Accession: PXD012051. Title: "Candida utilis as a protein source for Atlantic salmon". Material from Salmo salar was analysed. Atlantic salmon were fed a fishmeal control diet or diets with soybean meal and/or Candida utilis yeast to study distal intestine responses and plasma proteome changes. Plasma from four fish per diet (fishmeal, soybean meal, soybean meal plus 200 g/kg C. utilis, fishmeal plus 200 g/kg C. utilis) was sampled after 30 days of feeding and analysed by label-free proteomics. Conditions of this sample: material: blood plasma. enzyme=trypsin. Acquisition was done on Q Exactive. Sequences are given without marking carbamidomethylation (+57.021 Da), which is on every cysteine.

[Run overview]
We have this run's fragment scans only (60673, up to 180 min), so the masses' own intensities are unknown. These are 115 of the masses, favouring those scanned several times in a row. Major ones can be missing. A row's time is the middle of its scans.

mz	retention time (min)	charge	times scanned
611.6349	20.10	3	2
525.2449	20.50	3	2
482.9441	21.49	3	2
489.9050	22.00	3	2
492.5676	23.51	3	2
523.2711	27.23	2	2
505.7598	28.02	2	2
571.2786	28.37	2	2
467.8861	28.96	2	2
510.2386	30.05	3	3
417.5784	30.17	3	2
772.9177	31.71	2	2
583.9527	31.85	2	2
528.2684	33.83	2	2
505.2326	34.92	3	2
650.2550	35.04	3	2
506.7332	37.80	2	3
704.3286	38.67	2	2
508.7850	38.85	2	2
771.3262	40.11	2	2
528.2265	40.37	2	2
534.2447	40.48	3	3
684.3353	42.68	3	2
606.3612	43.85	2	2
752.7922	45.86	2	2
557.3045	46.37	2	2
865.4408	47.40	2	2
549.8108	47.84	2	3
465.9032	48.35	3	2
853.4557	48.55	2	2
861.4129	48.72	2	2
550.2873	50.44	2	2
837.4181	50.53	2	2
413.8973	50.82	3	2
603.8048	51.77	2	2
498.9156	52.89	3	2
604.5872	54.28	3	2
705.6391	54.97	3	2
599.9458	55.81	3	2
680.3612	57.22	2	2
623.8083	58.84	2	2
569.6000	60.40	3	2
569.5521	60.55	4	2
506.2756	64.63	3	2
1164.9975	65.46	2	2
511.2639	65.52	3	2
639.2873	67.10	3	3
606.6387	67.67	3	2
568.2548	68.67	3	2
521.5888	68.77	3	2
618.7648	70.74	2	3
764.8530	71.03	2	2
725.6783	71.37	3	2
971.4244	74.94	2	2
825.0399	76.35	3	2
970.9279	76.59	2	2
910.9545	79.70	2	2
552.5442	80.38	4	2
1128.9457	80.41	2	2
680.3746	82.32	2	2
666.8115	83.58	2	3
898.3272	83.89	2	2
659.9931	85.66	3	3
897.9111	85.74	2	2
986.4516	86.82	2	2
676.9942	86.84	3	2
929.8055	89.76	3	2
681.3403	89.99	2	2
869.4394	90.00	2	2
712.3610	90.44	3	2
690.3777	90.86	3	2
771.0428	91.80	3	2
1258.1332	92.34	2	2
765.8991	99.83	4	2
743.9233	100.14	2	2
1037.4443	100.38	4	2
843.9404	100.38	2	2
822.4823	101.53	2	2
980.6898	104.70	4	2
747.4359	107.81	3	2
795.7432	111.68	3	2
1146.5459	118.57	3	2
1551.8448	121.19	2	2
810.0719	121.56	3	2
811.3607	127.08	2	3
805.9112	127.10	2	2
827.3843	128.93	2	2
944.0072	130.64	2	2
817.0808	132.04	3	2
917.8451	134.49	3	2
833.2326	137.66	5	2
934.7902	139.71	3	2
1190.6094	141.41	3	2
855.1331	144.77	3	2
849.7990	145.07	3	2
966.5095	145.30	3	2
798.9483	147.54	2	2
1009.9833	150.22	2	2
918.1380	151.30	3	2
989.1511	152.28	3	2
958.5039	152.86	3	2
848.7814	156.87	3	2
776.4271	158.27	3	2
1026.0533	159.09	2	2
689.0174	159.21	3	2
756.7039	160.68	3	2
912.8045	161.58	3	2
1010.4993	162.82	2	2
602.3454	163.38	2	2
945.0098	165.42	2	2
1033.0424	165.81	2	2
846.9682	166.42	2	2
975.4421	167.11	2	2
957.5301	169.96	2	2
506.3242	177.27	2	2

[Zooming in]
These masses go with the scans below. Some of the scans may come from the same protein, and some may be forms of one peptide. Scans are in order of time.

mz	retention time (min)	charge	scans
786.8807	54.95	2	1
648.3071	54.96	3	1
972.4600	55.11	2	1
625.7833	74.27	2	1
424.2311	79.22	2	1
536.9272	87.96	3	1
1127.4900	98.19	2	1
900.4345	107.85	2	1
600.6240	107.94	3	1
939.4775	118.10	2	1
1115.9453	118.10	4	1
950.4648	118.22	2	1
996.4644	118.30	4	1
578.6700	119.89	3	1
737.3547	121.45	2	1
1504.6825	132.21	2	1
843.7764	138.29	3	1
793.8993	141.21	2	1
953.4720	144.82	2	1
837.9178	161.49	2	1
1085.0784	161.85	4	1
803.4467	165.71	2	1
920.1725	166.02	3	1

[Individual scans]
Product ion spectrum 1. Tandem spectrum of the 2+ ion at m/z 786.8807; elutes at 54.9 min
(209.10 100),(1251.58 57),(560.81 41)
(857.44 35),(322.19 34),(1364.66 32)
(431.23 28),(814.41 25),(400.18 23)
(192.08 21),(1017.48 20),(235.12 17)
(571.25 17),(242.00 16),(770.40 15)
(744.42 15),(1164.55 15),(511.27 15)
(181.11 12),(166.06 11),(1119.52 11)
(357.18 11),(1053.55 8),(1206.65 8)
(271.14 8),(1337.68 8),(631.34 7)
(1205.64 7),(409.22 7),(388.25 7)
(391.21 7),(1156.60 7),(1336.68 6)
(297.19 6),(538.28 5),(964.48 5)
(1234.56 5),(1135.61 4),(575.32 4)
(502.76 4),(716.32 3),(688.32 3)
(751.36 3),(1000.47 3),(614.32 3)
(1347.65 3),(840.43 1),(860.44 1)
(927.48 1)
What it could be:
- AHISFCPTLDQQR (prob. 99%)
From: Inter-alpha-trypsin inhibitor heavy chain H3 (LOC106582936, A0A1S3P3C8)
Fragment matches: a2 (181.11), b2 (209.10), b3 (322.19), int. LDQ (357.18), b4-H2O (391.21), b4 (409.22), y3 (431.23), b5-H2O (538.28), a6 (688.32), b6 (716.32), y12^2+ (751.36), y7 (857.44), y8 (1017.48), y9 (1164.55), y10 (1251.58), y11 (1364.66)

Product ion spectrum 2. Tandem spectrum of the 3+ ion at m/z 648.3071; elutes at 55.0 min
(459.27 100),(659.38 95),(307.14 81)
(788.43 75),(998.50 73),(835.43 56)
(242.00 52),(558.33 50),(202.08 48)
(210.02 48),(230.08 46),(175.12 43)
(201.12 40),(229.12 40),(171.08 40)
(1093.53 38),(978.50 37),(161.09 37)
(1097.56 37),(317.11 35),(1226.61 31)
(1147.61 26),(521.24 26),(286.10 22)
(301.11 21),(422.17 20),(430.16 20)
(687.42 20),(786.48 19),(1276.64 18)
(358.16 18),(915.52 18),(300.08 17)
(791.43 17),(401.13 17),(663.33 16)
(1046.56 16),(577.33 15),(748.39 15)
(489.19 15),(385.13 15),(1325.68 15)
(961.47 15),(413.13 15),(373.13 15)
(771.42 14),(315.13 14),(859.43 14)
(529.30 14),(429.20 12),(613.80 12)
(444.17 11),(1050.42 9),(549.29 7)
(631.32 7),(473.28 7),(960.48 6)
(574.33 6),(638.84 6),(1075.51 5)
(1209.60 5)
What it could be:
- STDNAEVEVYSVKVDCK (prob. 99%)
From: Inter-alpha-trypsin inhibitor heavy chain H3 (LOC106582936, A0A1S3P3C8)
Fragment matches: a2 (161.09), b2-H2O (171.08), b3-H2O (286.10), int. DNA (301.11), y2 (307.14), int. NAE (315.13), int. EVE (358.16), b4-NH3 (401.13), y3 (422.17), int. AEVE (429.20), int. DNAE (430.16), b5 (489.19), y4 (521.24), y9^2+ (549.29), y10^2+ (613.80), y5-H2O (631.32), y6 (748.39), y7 (835.43), y8 (998.50), y9 (1097.56), y10-NH3 (1209.60), y10 (1226.61), y11 (1325.68)

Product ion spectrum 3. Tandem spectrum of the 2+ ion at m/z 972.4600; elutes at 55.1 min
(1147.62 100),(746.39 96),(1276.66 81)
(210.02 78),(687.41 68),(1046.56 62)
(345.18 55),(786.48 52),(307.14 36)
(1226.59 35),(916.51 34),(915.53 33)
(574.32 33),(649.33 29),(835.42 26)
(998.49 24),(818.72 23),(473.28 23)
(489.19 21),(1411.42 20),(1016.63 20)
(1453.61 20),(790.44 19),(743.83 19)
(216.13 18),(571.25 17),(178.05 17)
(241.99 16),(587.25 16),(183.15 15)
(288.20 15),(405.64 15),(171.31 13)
What it could be:
- STDNAEVEVYSVKVDCK via the M+1 peak (prob. 90%)
From: Inter-alpha-trypsin inhibitor heavy chain H3 (LOC106582936, A0A1S3P3C8)
Fragment matches: y2 (307.14), b5 (489.19), y5 (649.33), y7 (835.42), y8 (998.49), y10 (1226.59)

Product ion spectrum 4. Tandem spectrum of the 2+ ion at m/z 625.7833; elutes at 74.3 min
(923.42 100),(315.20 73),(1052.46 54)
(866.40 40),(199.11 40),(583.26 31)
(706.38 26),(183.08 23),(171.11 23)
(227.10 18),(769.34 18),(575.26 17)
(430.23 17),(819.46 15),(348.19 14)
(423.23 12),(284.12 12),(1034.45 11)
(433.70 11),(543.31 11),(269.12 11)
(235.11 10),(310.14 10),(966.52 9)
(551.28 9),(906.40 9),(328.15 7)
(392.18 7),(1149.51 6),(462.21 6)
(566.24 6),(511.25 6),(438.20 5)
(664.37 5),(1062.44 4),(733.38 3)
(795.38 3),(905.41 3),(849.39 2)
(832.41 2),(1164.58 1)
What it could be:
- TPEGPWCFTR (prob. 99%)
From: Prothrombin (LOC106561958, A0A1S3KUC3)
Fragment matches: a2 (171.11), b2 (199.11), int. PE (227.10), b3-H2O (310.14), b3 (328.15), y3 (423.23), y6^2+ (433.70), y7^2+ (462.21), y4-NH3 (566.24), y9^2+ (575.26), y4 (583.26), y5 (769.34), y6 (866.40), y7-H2O (905.41), y7 (923.42), y8-H2O (1034.45), y8 (1052.46), y9 (1149.51)

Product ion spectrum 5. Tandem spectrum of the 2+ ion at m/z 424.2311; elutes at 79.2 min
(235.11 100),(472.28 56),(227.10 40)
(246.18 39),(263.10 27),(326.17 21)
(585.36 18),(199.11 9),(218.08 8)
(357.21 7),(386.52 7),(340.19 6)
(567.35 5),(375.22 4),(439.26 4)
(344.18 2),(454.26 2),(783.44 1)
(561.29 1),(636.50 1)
What it could be:
- DFIPEVK (prob. 99%)
From: Prothrombin (LOC106561958, A0A1S3KUC3) (or a close relative)
Fragment matches: int. PE-CO (199.11), int. PE (227.10), a2 (235.11), y2 (246.18), b2 (263.10), int. PEV (326.17), int. IPE (340.19), y3-H2O (357.21), y3 (375.22), int. IPEV (439.26), y4-H2O (454.26), y4 (472.28), y5-H2O (567.35), y5 (585.36)

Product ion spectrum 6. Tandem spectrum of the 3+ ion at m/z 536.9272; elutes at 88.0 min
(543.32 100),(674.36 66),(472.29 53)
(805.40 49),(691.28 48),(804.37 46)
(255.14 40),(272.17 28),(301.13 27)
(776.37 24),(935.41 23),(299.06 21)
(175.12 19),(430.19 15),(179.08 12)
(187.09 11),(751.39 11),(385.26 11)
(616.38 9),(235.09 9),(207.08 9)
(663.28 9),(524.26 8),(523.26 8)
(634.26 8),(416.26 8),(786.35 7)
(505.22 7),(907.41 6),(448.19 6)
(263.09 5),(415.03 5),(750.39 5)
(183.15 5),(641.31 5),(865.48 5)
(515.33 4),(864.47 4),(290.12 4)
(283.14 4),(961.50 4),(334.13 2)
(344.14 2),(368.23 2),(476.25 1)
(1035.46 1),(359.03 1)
What it could be:
- HYFGEGIMMASIPR (prob. 75%)
Fragment matches: y1 (175.12), int. MM-CO (235.09), y2-NH3 (255.14), int. MM (263.09), y2 (272.17), int. MAS (290.12), b2 (301.13), int. MMA (334.13), y3-NH3 (368.23), y3 (385.26), b3-H2O (430.19), b3 (448.19), y4 (472.29), b4 (505.22), y5 (543.32), b5 (634.26), a6 (663.28), y6 (674.36), b6 (691.28), a7 (776.37), b7-H2O (786.35), b7 (804.37), a8 (907.41), b8 (935.41)

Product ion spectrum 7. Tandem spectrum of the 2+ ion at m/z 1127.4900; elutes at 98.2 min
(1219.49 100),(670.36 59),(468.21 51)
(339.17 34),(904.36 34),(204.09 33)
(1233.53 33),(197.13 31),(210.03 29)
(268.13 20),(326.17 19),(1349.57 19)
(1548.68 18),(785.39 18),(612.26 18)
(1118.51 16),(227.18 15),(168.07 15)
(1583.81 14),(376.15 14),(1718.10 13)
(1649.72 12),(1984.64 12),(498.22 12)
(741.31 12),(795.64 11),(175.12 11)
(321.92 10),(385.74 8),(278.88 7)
What it could be:
- ITEFNTSLDDTLYENYCR (prob. 90%)
From: Prothrombin (LOC106561958, A0A1S3KUC3)
Fragment matches: y1 (175.12), b2-H2O (197.13), b3-H2O (326.17), y3 (498.22), y4 (612.26), y5 (741.31), y6 (904.36), y8 (1118.51), y9 (1233.53), y12 (1548.68), y13 (1649.72)

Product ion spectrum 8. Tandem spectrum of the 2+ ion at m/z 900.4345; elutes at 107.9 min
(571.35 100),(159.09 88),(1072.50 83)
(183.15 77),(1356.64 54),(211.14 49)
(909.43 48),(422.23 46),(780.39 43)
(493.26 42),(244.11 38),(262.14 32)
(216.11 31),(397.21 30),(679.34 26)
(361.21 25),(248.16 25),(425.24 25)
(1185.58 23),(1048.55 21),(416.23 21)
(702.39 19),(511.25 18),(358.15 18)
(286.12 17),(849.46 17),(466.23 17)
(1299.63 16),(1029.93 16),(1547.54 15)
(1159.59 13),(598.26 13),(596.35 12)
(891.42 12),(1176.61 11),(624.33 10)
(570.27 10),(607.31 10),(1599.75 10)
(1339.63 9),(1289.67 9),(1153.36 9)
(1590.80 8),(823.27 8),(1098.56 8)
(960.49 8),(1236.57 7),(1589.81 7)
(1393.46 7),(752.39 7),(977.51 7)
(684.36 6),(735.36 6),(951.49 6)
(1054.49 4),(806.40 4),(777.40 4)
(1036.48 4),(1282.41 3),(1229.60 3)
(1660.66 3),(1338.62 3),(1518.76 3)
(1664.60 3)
What it could be:
- VTGWGNLYETWASSTK (prob. 99%)
From: a variant or close relative of Prothrombin (LOC106561958, A0A1S3KUC3)
Fragment matches: imm W (159.09), int. GW-CO (216.11), int. GW (244.11), y2 (248.16), int. WGN (358.15), y4 (422.23), y5 (493.26), b6-NH3 (598.26), y6 (679.34), y7 (780.39), y8 (909.43), y9-H2O (1054.49), y9 (1072.50), y10 (1185.58), y11 (1299.63), y12 (1356.64), y14 (1599.75)

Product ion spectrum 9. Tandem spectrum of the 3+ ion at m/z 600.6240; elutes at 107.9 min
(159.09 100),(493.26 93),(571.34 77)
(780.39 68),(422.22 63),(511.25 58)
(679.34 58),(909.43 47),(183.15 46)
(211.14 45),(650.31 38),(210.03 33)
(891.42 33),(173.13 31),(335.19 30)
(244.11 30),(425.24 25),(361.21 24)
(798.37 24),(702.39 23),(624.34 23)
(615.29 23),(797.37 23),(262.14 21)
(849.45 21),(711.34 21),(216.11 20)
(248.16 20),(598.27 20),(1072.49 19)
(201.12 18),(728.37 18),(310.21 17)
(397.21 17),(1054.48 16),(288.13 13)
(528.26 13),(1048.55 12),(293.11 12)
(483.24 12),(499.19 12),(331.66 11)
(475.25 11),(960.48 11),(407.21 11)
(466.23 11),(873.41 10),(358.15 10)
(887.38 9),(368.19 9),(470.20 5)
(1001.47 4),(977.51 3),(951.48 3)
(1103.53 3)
The same neutral mass as scan 8, in a different charge state and at about the same time. The peaks in common include that scan's y2, y4, y5, y6, y7, y8 and y9.
What it could be:
- VTGWGNLYETWASSTK (prob. 99%)
From: a variant or close relative of Prothrombin (LOC106561958, A0A1S3KUC3)
Fragment matches: imm W (159.09), a2 (173.13), b2 (201.12), int. GW-CO (216.11), int. GW (244.11), y2 (248.16), int. TW (288.13), int. YE (293.11), y6-NH3^2+ (331.66), y3 (335.19), int. WGN (358.15), y4 (422.22), y5-H2O (475.25), y5 (493.26), b6-NH3 (598.27), b6 (615.29), y11^2+ (650.31), y6 (679.34), b7-NH3 (711.34), b7 (728.37), y7 (780.39), y8-H2O (891.42), y8 (909.43), y9-H2O (1054.48), y9 (1072.49)

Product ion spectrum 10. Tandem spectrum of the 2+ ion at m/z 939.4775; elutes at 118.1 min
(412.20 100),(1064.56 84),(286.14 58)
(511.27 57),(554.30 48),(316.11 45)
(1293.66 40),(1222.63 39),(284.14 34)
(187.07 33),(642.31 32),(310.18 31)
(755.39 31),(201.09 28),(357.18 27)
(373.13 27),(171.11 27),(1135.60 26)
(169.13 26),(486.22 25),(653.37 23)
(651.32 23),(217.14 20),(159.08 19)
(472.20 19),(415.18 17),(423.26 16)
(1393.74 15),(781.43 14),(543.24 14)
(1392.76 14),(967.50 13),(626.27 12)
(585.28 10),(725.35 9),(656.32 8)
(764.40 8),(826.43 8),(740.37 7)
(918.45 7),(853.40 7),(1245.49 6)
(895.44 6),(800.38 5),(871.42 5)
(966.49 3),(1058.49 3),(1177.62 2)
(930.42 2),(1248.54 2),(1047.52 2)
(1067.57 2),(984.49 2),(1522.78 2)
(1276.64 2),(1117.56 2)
What it could be:
- GIDAEVASAPWQVMLYK (prob. 99%)
From: Prothrombin (LOC106561958, A0A1S3KUC3)
Fragment matches: int. AS (159.08), b2 (171.11), int. DA (187.07), int. AE (201.09), int. PW (284.14), b3 (286.14), y2 (310.18), int. DAE (316.11), b4 (357.18), int. PWQ (412.20), int. DAEV (415.18), y3 (423.26), b5 (486.22), int. PWQV (511.27), y4 (554.30), b6 (585.28), int. PWQVM (642.31), y5 (653.37), b8-H2O (725.35), int. PWQVML (755.39), y6-NH3 (764.40), y6 (781.43), y8-NH3 (1047.52), y8 (1064.56), y9 (1135.60), y10 (1222.63), y11-NH3 (1276.64), y11 (1293.66)

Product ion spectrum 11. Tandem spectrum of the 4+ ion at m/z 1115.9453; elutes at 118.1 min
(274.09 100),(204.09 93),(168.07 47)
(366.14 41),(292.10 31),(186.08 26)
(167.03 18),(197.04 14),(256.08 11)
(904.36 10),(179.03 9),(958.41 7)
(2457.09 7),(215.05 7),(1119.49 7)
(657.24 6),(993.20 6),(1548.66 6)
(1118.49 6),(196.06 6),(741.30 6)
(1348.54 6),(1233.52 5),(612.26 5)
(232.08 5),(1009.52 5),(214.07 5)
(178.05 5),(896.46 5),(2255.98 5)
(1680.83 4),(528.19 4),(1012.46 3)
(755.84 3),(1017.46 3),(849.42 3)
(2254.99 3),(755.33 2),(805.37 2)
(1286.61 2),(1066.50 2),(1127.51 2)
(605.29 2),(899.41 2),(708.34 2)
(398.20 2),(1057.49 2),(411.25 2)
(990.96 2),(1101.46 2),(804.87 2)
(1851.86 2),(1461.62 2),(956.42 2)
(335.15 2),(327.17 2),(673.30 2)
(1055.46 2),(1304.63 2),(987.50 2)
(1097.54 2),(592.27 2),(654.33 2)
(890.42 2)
What it could be: unidentified

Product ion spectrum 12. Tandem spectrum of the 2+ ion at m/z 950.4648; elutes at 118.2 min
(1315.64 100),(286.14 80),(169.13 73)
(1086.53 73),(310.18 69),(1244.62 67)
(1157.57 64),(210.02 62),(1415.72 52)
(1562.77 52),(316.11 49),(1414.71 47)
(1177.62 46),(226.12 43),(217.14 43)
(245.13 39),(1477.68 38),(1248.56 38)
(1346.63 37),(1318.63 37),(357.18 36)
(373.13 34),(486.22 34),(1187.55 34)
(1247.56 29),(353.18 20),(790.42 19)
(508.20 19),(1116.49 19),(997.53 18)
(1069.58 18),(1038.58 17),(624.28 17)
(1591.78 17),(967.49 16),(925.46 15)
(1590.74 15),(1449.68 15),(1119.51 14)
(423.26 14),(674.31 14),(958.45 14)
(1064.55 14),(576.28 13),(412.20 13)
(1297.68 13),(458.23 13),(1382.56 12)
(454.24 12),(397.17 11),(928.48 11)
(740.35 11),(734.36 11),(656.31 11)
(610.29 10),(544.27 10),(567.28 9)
What it could be: unknown

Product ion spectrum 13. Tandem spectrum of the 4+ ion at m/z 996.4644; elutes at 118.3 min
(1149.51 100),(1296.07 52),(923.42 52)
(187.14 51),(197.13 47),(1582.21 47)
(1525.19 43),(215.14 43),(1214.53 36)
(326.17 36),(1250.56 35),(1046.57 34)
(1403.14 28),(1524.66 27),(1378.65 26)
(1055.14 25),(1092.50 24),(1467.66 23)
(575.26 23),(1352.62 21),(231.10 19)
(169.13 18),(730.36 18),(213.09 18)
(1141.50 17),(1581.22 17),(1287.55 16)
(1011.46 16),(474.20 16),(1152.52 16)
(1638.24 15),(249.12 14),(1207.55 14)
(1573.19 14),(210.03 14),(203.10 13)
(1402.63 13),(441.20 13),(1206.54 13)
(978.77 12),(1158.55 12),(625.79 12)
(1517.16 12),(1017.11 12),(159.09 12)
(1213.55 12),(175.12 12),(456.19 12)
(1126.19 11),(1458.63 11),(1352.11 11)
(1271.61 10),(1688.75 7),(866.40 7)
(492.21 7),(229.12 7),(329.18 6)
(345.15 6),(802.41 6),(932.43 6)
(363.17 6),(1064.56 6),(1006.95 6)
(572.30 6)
What it could be:
- ITEFNTLLDETLYENYCRNPDKTPEGPWCFTR via the M+3 peak (prob. 55%)
- ITEFNTLLDETLYEN(deam)YCRNPDKTPEGPWCFTR via the M+2 peak (prob. 25%)
- ITEFNTLLDETLYENYCRN(deam)PDKTPEGPWCFTR via the M+2 peak (prob. 5%)
From: a variant or close relative of Prothrombin (LOC106561958, A0A1S3KUC3)
Fragment matches (best match): imm W (159.09), y1 (175.12), a2 (187.14), b2-H2O (197.13), int. TE-CO (203.10), int. PD (213.09), b2 (215.14), int. LD (229.12), int. TE (231.10), int. FT (249.12), b3-H2O (326.17), int. NTL (329.18), int. FNT-H2O (345.15), int. FNT (363.17), int. TEFN (492.21), y9^2+ (575.26), y10^2+ (625.79), b7-NH3 (802.41), y6 (866.40), y7 (923.42), y17^2+ (1092.50), y9 (1149.51), b10-H2O (1158.55), y10 (1250.56), y21^2+ (1352.11), y21^2+ isotope (1352.62), y11 (1378.65), y22^2+ (1402.63), y22^2+ isotope (1403.14), y23-NH3^2+ (1458.63), y24^2+ (1524.66), y25^2+ (1581.22)

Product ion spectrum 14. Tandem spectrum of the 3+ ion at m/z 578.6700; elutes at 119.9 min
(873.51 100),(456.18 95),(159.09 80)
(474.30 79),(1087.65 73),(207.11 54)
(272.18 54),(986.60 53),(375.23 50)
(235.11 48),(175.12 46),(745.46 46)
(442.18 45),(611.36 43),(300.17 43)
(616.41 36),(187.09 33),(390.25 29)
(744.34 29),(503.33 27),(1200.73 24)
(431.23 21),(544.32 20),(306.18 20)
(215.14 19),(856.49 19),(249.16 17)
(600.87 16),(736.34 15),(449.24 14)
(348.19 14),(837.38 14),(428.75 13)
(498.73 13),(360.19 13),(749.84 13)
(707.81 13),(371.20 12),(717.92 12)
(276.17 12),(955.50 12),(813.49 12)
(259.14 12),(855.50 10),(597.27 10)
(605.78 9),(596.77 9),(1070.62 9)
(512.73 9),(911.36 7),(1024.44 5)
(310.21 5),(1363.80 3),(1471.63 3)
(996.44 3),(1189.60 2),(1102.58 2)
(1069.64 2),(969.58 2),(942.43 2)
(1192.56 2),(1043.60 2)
What it could be:
- LWAYLTIQELLSKR (prob. 99%)
From: Inter-alpha-trypsin inhibitor heavy chain H3 (LOC106582936, A0A1S3P3C8)
Fragment matches: imm W (159.09), y1 (175.12), int. AY-CO (207.11), int. LT (215.14), int. AY (235.11), a2 (272.18), b2 (300.17), int. AYL (348.19), y3 (390.25), y7-NH3^2+ (428.75), int. AYLT (449.24), y4 (503.33), y9^2+ (544.32), y10^2+ (600.87), y5 (616.41), y12^2+ (717.92), y6 (745.46), y7-H2O (855.50), y7-NH3 (856.49), y7 (873.51), y8-NH3 (969.58), y8 (986.60), y9-H2O (1069.64), y9-NH3 (1070.62), y9 (1087.65), y10 (1200.73), y11 (1363.80)

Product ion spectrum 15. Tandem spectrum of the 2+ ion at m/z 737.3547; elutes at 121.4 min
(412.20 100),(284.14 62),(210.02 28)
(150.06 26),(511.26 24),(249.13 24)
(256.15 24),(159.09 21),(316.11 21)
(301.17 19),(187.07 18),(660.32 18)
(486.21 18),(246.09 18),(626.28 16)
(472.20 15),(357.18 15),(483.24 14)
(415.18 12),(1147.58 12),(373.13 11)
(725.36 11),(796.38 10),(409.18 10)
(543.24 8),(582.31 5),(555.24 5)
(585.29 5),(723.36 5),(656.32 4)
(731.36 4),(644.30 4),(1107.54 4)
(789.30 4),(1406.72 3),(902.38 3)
Relative to scan 10, the neutral mass is about 404.25 Da lighter. Recurring here: scan 10's b4, b5 and b6. Shifted by that mass: scan 10's y4 to 150.06 (y1 here), y5 to 249.13 (y2 here), y8 to 660.32 (y5 here), y9 to 731.36 (y6 here).
What it could be:
- GIDAEVASAPWQVM (prob. 99%)
From: Prothrombin (LOC106561958, A0A1S3KUC3)
Fragment matches: y1 (150.06), imm W (159.09), y2 (249.13), int. DAE (316.11), b4 (357.18), int. PWQ (412.20), int. DAEV (415.18), b5 (486.21), int. PWQV (511.26), b6 (585.29), b7 (656.32), y5 (660.32), b8-H2O (725.36), y6 (731.36), b9-H2O (796.38)

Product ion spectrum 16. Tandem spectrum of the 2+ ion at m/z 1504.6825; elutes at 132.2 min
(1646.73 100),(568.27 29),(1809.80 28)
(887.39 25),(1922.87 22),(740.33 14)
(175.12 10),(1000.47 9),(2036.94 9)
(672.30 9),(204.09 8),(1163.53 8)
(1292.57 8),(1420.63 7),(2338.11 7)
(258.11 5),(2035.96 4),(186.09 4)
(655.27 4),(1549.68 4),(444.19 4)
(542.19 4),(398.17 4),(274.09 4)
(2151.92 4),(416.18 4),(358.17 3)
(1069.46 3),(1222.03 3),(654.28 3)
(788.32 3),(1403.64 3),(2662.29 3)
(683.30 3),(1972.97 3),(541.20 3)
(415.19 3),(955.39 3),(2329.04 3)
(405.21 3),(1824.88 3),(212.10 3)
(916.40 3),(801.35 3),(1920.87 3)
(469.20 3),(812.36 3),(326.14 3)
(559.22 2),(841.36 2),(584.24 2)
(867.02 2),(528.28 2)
What it could be:
- GQASAQEWDILYPEQEYIFGDYTER (prob. 99%)
From: Inter-alpha-trypsin inhibitor heavy chain H3 (LOC106582936, A0A1S3P3C8)
Fragment matches: y1 (175.12), b2 (186.09), int. QE (258.11), b4-H2O (326.14), int. QASA (358.17), b5-NH3 (398.17), y3 (405.21), b5 (415.19), int. SAQE (416.18), int. QEW (444.19), int. WDIL (528.28), int. QEWD (559.22), y4 (568.27), b7-H2O (654.28), b7-NH3 (655.27), b7 (672.30), y5 (683.30), y6 (740.33), y7 (887.39), b9-H2O (955.39), y8 (1000.47), b10-NH3 (1069.46), y9 (1163.53), y10 (1292.57), y11 (1420.63), y12 (1549.68), y13 (1646.73), y14 (1809.80), y15 (1922.87), y16 (2035.96)

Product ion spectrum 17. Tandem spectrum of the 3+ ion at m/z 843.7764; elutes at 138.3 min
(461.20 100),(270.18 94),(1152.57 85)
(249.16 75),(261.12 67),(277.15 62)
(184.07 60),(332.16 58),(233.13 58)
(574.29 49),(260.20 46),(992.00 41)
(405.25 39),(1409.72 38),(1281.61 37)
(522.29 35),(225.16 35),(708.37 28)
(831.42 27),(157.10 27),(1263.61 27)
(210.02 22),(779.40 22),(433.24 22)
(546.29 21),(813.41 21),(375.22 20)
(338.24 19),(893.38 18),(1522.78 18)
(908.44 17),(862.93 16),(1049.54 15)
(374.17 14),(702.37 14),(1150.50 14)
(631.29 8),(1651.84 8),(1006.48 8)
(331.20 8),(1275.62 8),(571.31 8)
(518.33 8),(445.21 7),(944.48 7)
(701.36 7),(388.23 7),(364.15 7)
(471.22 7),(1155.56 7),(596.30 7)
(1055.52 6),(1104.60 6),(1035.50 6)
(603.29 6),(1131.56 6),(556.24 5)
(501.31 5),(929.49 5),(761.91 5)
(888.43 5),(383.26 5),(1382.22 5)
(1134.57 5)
What it could be:
- GVIYLPYAEIKEPFEAWFDLK via the M+1 peak (prob. 99%)
From: Digestive cysteine proteinase 1 (CYSP2, B5X4D9)
Fragment matches: b2 (157.10), y2 (260.20), b3 (270.18), int. PYA (332.16), int. YAE (364.15), int. EPF (374.17), y3 (375.22), a4 (405.25), b4 (433.24), int. PFEA (445.21), int. PYAE (461.20), y4 (522.29), int. PYAEI (574.29), y5 (708.37), y6 (779.40), y7 (908.44), y16^2+ (992.00), y8 (1055.52), y9-H2O (1134.57), y9 (1152.57), y10-H2O (1263.61), y10 (1281.61), y11 (1409.72), y12 (1522.78), y13 (1651.84)

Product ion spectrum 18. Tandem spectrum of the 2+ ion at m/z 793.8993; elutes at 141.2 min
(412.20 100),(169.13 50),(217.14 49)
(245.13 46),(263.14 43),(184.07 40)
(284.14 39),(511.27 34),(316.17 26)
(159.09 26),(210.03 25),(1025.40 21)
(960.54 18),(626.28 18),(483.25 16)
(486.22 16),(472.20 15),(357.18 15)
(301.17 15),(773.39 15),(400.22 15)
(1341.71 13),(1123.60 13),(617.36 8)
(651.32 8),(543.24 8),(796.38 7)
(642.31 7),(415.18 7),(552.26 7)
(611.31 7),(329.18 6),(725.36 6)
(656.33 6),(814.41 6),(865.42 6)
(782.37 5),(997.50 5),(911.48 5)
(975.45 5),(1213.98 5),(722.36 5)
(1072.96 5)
Compared with scan 15, the neutral mass is about 113.09 Da heavier. Shared peaks include that scan's b4, b5 and b7. Shifted by that mass: that scan's y1 to 263.14 (y2 here).
What it could be:
- GIDAEVASAPWQVML (prob. 90%)
From: Prothrombin (LOC106561958, A0A1S3KUC3)
Fragment matches: imm W (159.09), y2-H2O (245.13), y2 (263.14), a4 (329.18), b4 (357.18), b5 (486.22), b7 (656.33), b8-H2O (725.36), y6 (773.39), b9-H2O (796.38), b9 (814.41)

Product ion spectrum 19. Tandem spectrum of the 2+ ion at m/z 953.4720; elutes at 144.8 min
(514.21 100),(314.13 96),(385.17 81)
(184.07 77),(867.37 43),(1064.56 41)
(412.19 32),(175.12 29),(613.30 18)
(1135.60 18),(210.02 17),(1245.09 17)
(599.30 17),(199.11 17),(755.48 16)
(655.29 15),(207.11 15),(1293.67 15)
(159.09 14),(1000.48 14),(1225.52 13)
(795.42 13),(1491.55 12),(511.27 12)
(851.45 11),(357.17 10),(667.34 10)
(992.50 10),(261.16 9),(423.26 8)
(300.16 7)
Against scan 10, this peptide measures about 27.99 Da heavier. Recurring here: that scan's y3, y8, y9 and y11. Moved by the same mass: that scan's b2 to 199.11, b3 to 314.13, b4 to 385.17, b5 to 514.21.
What it could be:
- (fo)-GIDAEVASAPWQVMLYK (prob. 90%)
From: Prothrombin (LOC106561958, A0A1S3KUC3)
Fragment matches: imm W (159.09), b2 (199.11), int. IDA (300.16), b3 (314.13), b4 (385.17), int. PWQ (412.19), y3 (423.26), int. PWQV (511.27), b5 (514.21), y8 (1064.56), y9 (1135.60), y11 (1293.67)

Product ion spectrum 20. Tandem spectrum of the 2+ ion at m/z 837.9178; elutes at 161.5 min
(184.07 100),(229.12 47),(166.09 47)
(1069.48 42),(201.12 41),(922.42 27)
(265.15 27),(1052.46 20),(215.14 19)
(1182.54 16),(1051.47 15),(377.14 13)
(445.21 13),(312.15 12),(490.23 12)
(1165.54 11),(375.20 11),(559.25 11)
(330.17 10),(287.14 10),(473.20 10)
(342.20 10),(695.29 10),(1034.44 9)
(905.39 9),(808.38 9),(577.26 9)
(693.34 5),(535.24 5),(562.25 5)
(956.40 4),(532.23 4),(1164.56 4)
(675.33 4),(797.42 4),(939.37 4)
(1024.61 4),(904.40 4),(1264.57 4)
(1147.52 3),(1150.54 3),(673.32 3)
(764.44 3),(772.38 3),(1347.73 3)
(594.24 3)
What it could be:
- LTDYSLDNFLVEVF (prob. 99%)
From: Inter-alpha-trypsin inhibitor heavy chain H3 (LOC106582936, A0A1S3P3C8)
Fragment matches: y1 (166.09), int. SL (201.12), b2 (215.14), int. LD (229.12), y2 (265.15), b3-H2O (312.15), b3 (330.17), int. LVE (342.20), int. NFL (375.20), int. DNF (377.14), int. LDNF (490.23), b5-H2O (562.25), b6-H2O (675.33), b6 (693.34), b7 (808.38), b8-H2O (904.40), b8-NH3 (905.39), b8 (922.42), b9-H2O (1051.47), b9-NH3 (1052.46), b9 (1069.48), b10-H2O (1164.56), b10-NH3 (1165.54), b10 (1182.54)

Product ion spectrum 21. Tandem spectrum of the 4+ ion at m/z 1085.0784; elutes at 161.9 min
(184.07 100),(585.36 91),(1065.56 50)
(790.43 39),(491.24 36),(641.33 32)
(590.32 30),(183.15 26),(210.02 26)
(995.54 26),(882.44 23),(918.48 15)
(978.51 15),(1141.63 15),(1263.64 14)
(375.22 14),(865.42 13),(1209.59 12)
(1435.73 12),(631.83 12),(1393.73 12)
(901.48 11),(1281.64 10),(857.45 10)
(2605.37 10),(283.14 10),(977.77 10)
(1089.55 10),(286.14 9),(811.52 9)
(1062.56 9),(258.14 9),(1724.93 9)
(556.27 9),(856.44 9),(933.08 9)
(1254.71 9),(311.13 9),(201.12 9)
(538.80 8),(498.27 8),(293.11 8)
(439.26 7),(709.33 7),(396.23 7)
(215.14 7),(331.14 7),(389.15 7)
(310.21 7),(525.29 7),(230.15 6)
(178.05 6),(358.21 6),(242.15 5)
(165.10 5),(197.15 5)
What it could be:
- QLVQHFEIVADIYEPQGIAFLEAYGTFISNELLPLVEK via the M+3 peak (prob. 60%)
From: Inter-alpha-trypsin inhibitor heavy chain H3 (LOC106582936, A0A1S3P3C8), if the peptide is right
Fragment matches: b2 (242.15), y2-H2O (258.14), int. PQG (283.14), int. VAD (286.14), int. PLV (310.21), y3 (375.22), b8^2+ (498.27), b9-H2O^2+ (538.80), y5 (585.36), b11-H2O^2+ (631.83), y7 (811.52), b7-NH3 (865.42), b7 (882.44), b8-NH3 (978.51), b8 (995.54), y10 (1141.63), y11 (1254.71), b11-NH3 (1263.64), b12 (1393.73)

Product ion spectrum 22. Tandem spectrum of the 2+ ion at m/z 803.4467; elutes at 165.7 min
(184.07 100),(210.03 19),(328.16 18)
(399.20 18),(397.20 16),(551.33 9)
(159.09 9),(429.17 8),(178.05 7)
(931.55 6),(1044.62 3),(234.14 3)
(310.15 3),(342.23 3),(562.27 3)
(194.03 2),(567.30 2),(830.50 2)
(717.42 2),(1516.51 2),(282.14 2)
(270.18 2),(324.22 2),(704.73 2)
What it could be:
- (fo)-LWAYLTIQELLSK (prob. 85%)
From: Inter-alpha-trypsin inhibitor heavy chain H3 (LOC106582936, A0A1S3P3C8)
Fragment matches: imm W (159.09), y2 (234.14), b2-H2O (310.15), b2 (328.16), b3 (399.20), b4 (562.27), y6 (717.42), y7 (830.50), y8 (931.55), y9 (1044.62)

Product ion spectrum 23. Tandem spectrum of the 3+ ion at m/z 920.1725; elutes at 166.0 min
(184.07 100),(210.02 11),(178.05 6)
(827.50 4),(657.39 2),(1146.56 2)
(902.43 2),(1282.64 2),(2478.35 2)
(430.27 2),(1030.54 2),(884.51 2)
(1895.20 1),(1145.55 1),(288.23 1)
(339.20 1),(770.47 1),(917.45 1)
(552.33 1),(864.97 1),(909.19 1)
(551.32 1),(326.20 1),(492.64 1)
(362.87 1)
What it could be:
- LISSQLDLCQLIRDVLNVSEATLR via the M+2 peak (prob. 25%)
- GNAAM(ox)AGKTVIVTGGNTGIGKATALELAR (prob. 20%)
From: Poly [ADP-ribose] polymerase (parp4, A0A1S3NYE6), if the peptide is right
Fragment matches (best match): y10^2+ (551.32), b9 (1030.54)

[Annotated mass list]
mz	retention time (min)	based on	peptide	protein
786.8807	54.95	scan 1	AHISFCPTLDQQR	Inter-alpha-trypsin inhibitor heavy chain H3 (A0A1S3P3C8)
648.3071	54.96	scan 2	STDNAEVEVYSVKVDCK	Inter-alpha-trypsin inhibitor heavy chain H3 (A0A1S3P3C8)
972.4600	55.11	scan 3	STDNAEVEVYSVKVDCK via the M+1 peak	Inter-alpha-trypsin inhibitor heavy chain H3 (A0A1S3P3C8)
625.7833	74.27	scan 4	TPEGPWCFTR	Prothrombin (A0A1S3KUC3)
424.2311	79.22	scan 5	DFIPEVK	Prothrombin (A0A1S3KUC3) (or a close relative)
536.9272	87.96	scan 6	HYFGEGIMMASIPR (uncertain)	-
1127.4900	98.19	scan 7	ITEFNTSLDDTLYENYCR	Prothrombin (A0A1S3KUC3)
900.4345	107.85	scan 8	VTGWGNLYETWASSTK	a variant or close relative of Prothrombin (A0A1S3KUC3)
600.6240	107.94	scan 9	VTGWGNLYETWASSTK	a variant or close relative of Prothrombin (A0A1S3KUC3)
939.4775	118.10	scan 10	GIDAEVASAPWQVMLYK	Prothrombin (A0A1S3KUC3)
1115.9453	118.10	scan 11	not assigned	-
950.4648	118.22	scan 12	not assigned	-
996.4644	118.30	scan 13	ITEFNTLLDETLYENYCRNPDKTPEGPWCFTR via the M+3 peak (uncertain)	a variant or close relative of Prothrombin (A0A1S3KUC3)
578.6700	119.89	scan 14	LWAYLTIQELLSKR	Inter-alpha-trypsin inhibitor heavy chain H3 (A0A1S3P3C8)
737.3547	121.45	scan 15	GIDAEVASAPWQVM	Prothrombin (A0A1S3KUC3)
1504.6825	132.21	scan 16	GQASAQEWDILYPEQEYIFGDYTER	Inter-alpha-trypsin inhibitor heavy chain H3 (A0A1S3P3C8)
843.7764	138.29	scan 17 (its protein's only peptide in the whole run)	GVIYLPYAEIKEPFEAWFDLK via the M+1 peak	CYSP2 (rests on one peptide)
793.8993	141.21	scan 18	GIDAEVASAPWQVML	Prothrombin (A0A1S3KUC3)
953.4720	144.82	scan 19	(fo)-GIDAEVASAPWQVMLYK	Prothrombin (A0A1S3KUC3)
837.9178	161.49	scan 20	LTDYSLDNFLVEVF	Inter-alpha-trypsin inhibitor heavy chain H3 (A0A1S3P3C8)
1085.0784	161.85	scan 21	QLVQHFEIVADIYEPQGIAFLEAYGTFISNELLPLVEK via the M+3 peak (uncertain)	Inter-alpha-trypsin inhibitor heavy chain H3 (A0A1S3P3C8), if the peptide is right
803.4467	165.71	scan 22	(fo)-LWAYLTIQELLSK	Inter-alpha-trypsin inhibitor heavy chain H3 (A0A1S3P3C8)
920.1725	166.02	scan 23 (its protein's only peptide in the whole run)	LISSQLDLCQLIRDVLNVSEATLR via the M+2 peak (only a guess)	parp4, if the peptide is right (rests on one peptide)

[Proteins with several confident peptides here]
- Scans 1, 2, 3, 14, 16, 20 and 22: 6 peptides of Inter-alpha-trypsin inhibitor heavy chain H3 (LOC106582936, A0A1S3P3C8). These scans cover residues 47-63, 231-243, 517-530 and 542-580 of its 910 residues. Scan 21 may belong here too.
- Scans 4, 5, 7, 8, 9, 10, 13, 15, 18 and 19: 8 peptides of Prothrombin (LOC106561958, A0A1S3KUC3) or of its close relatives.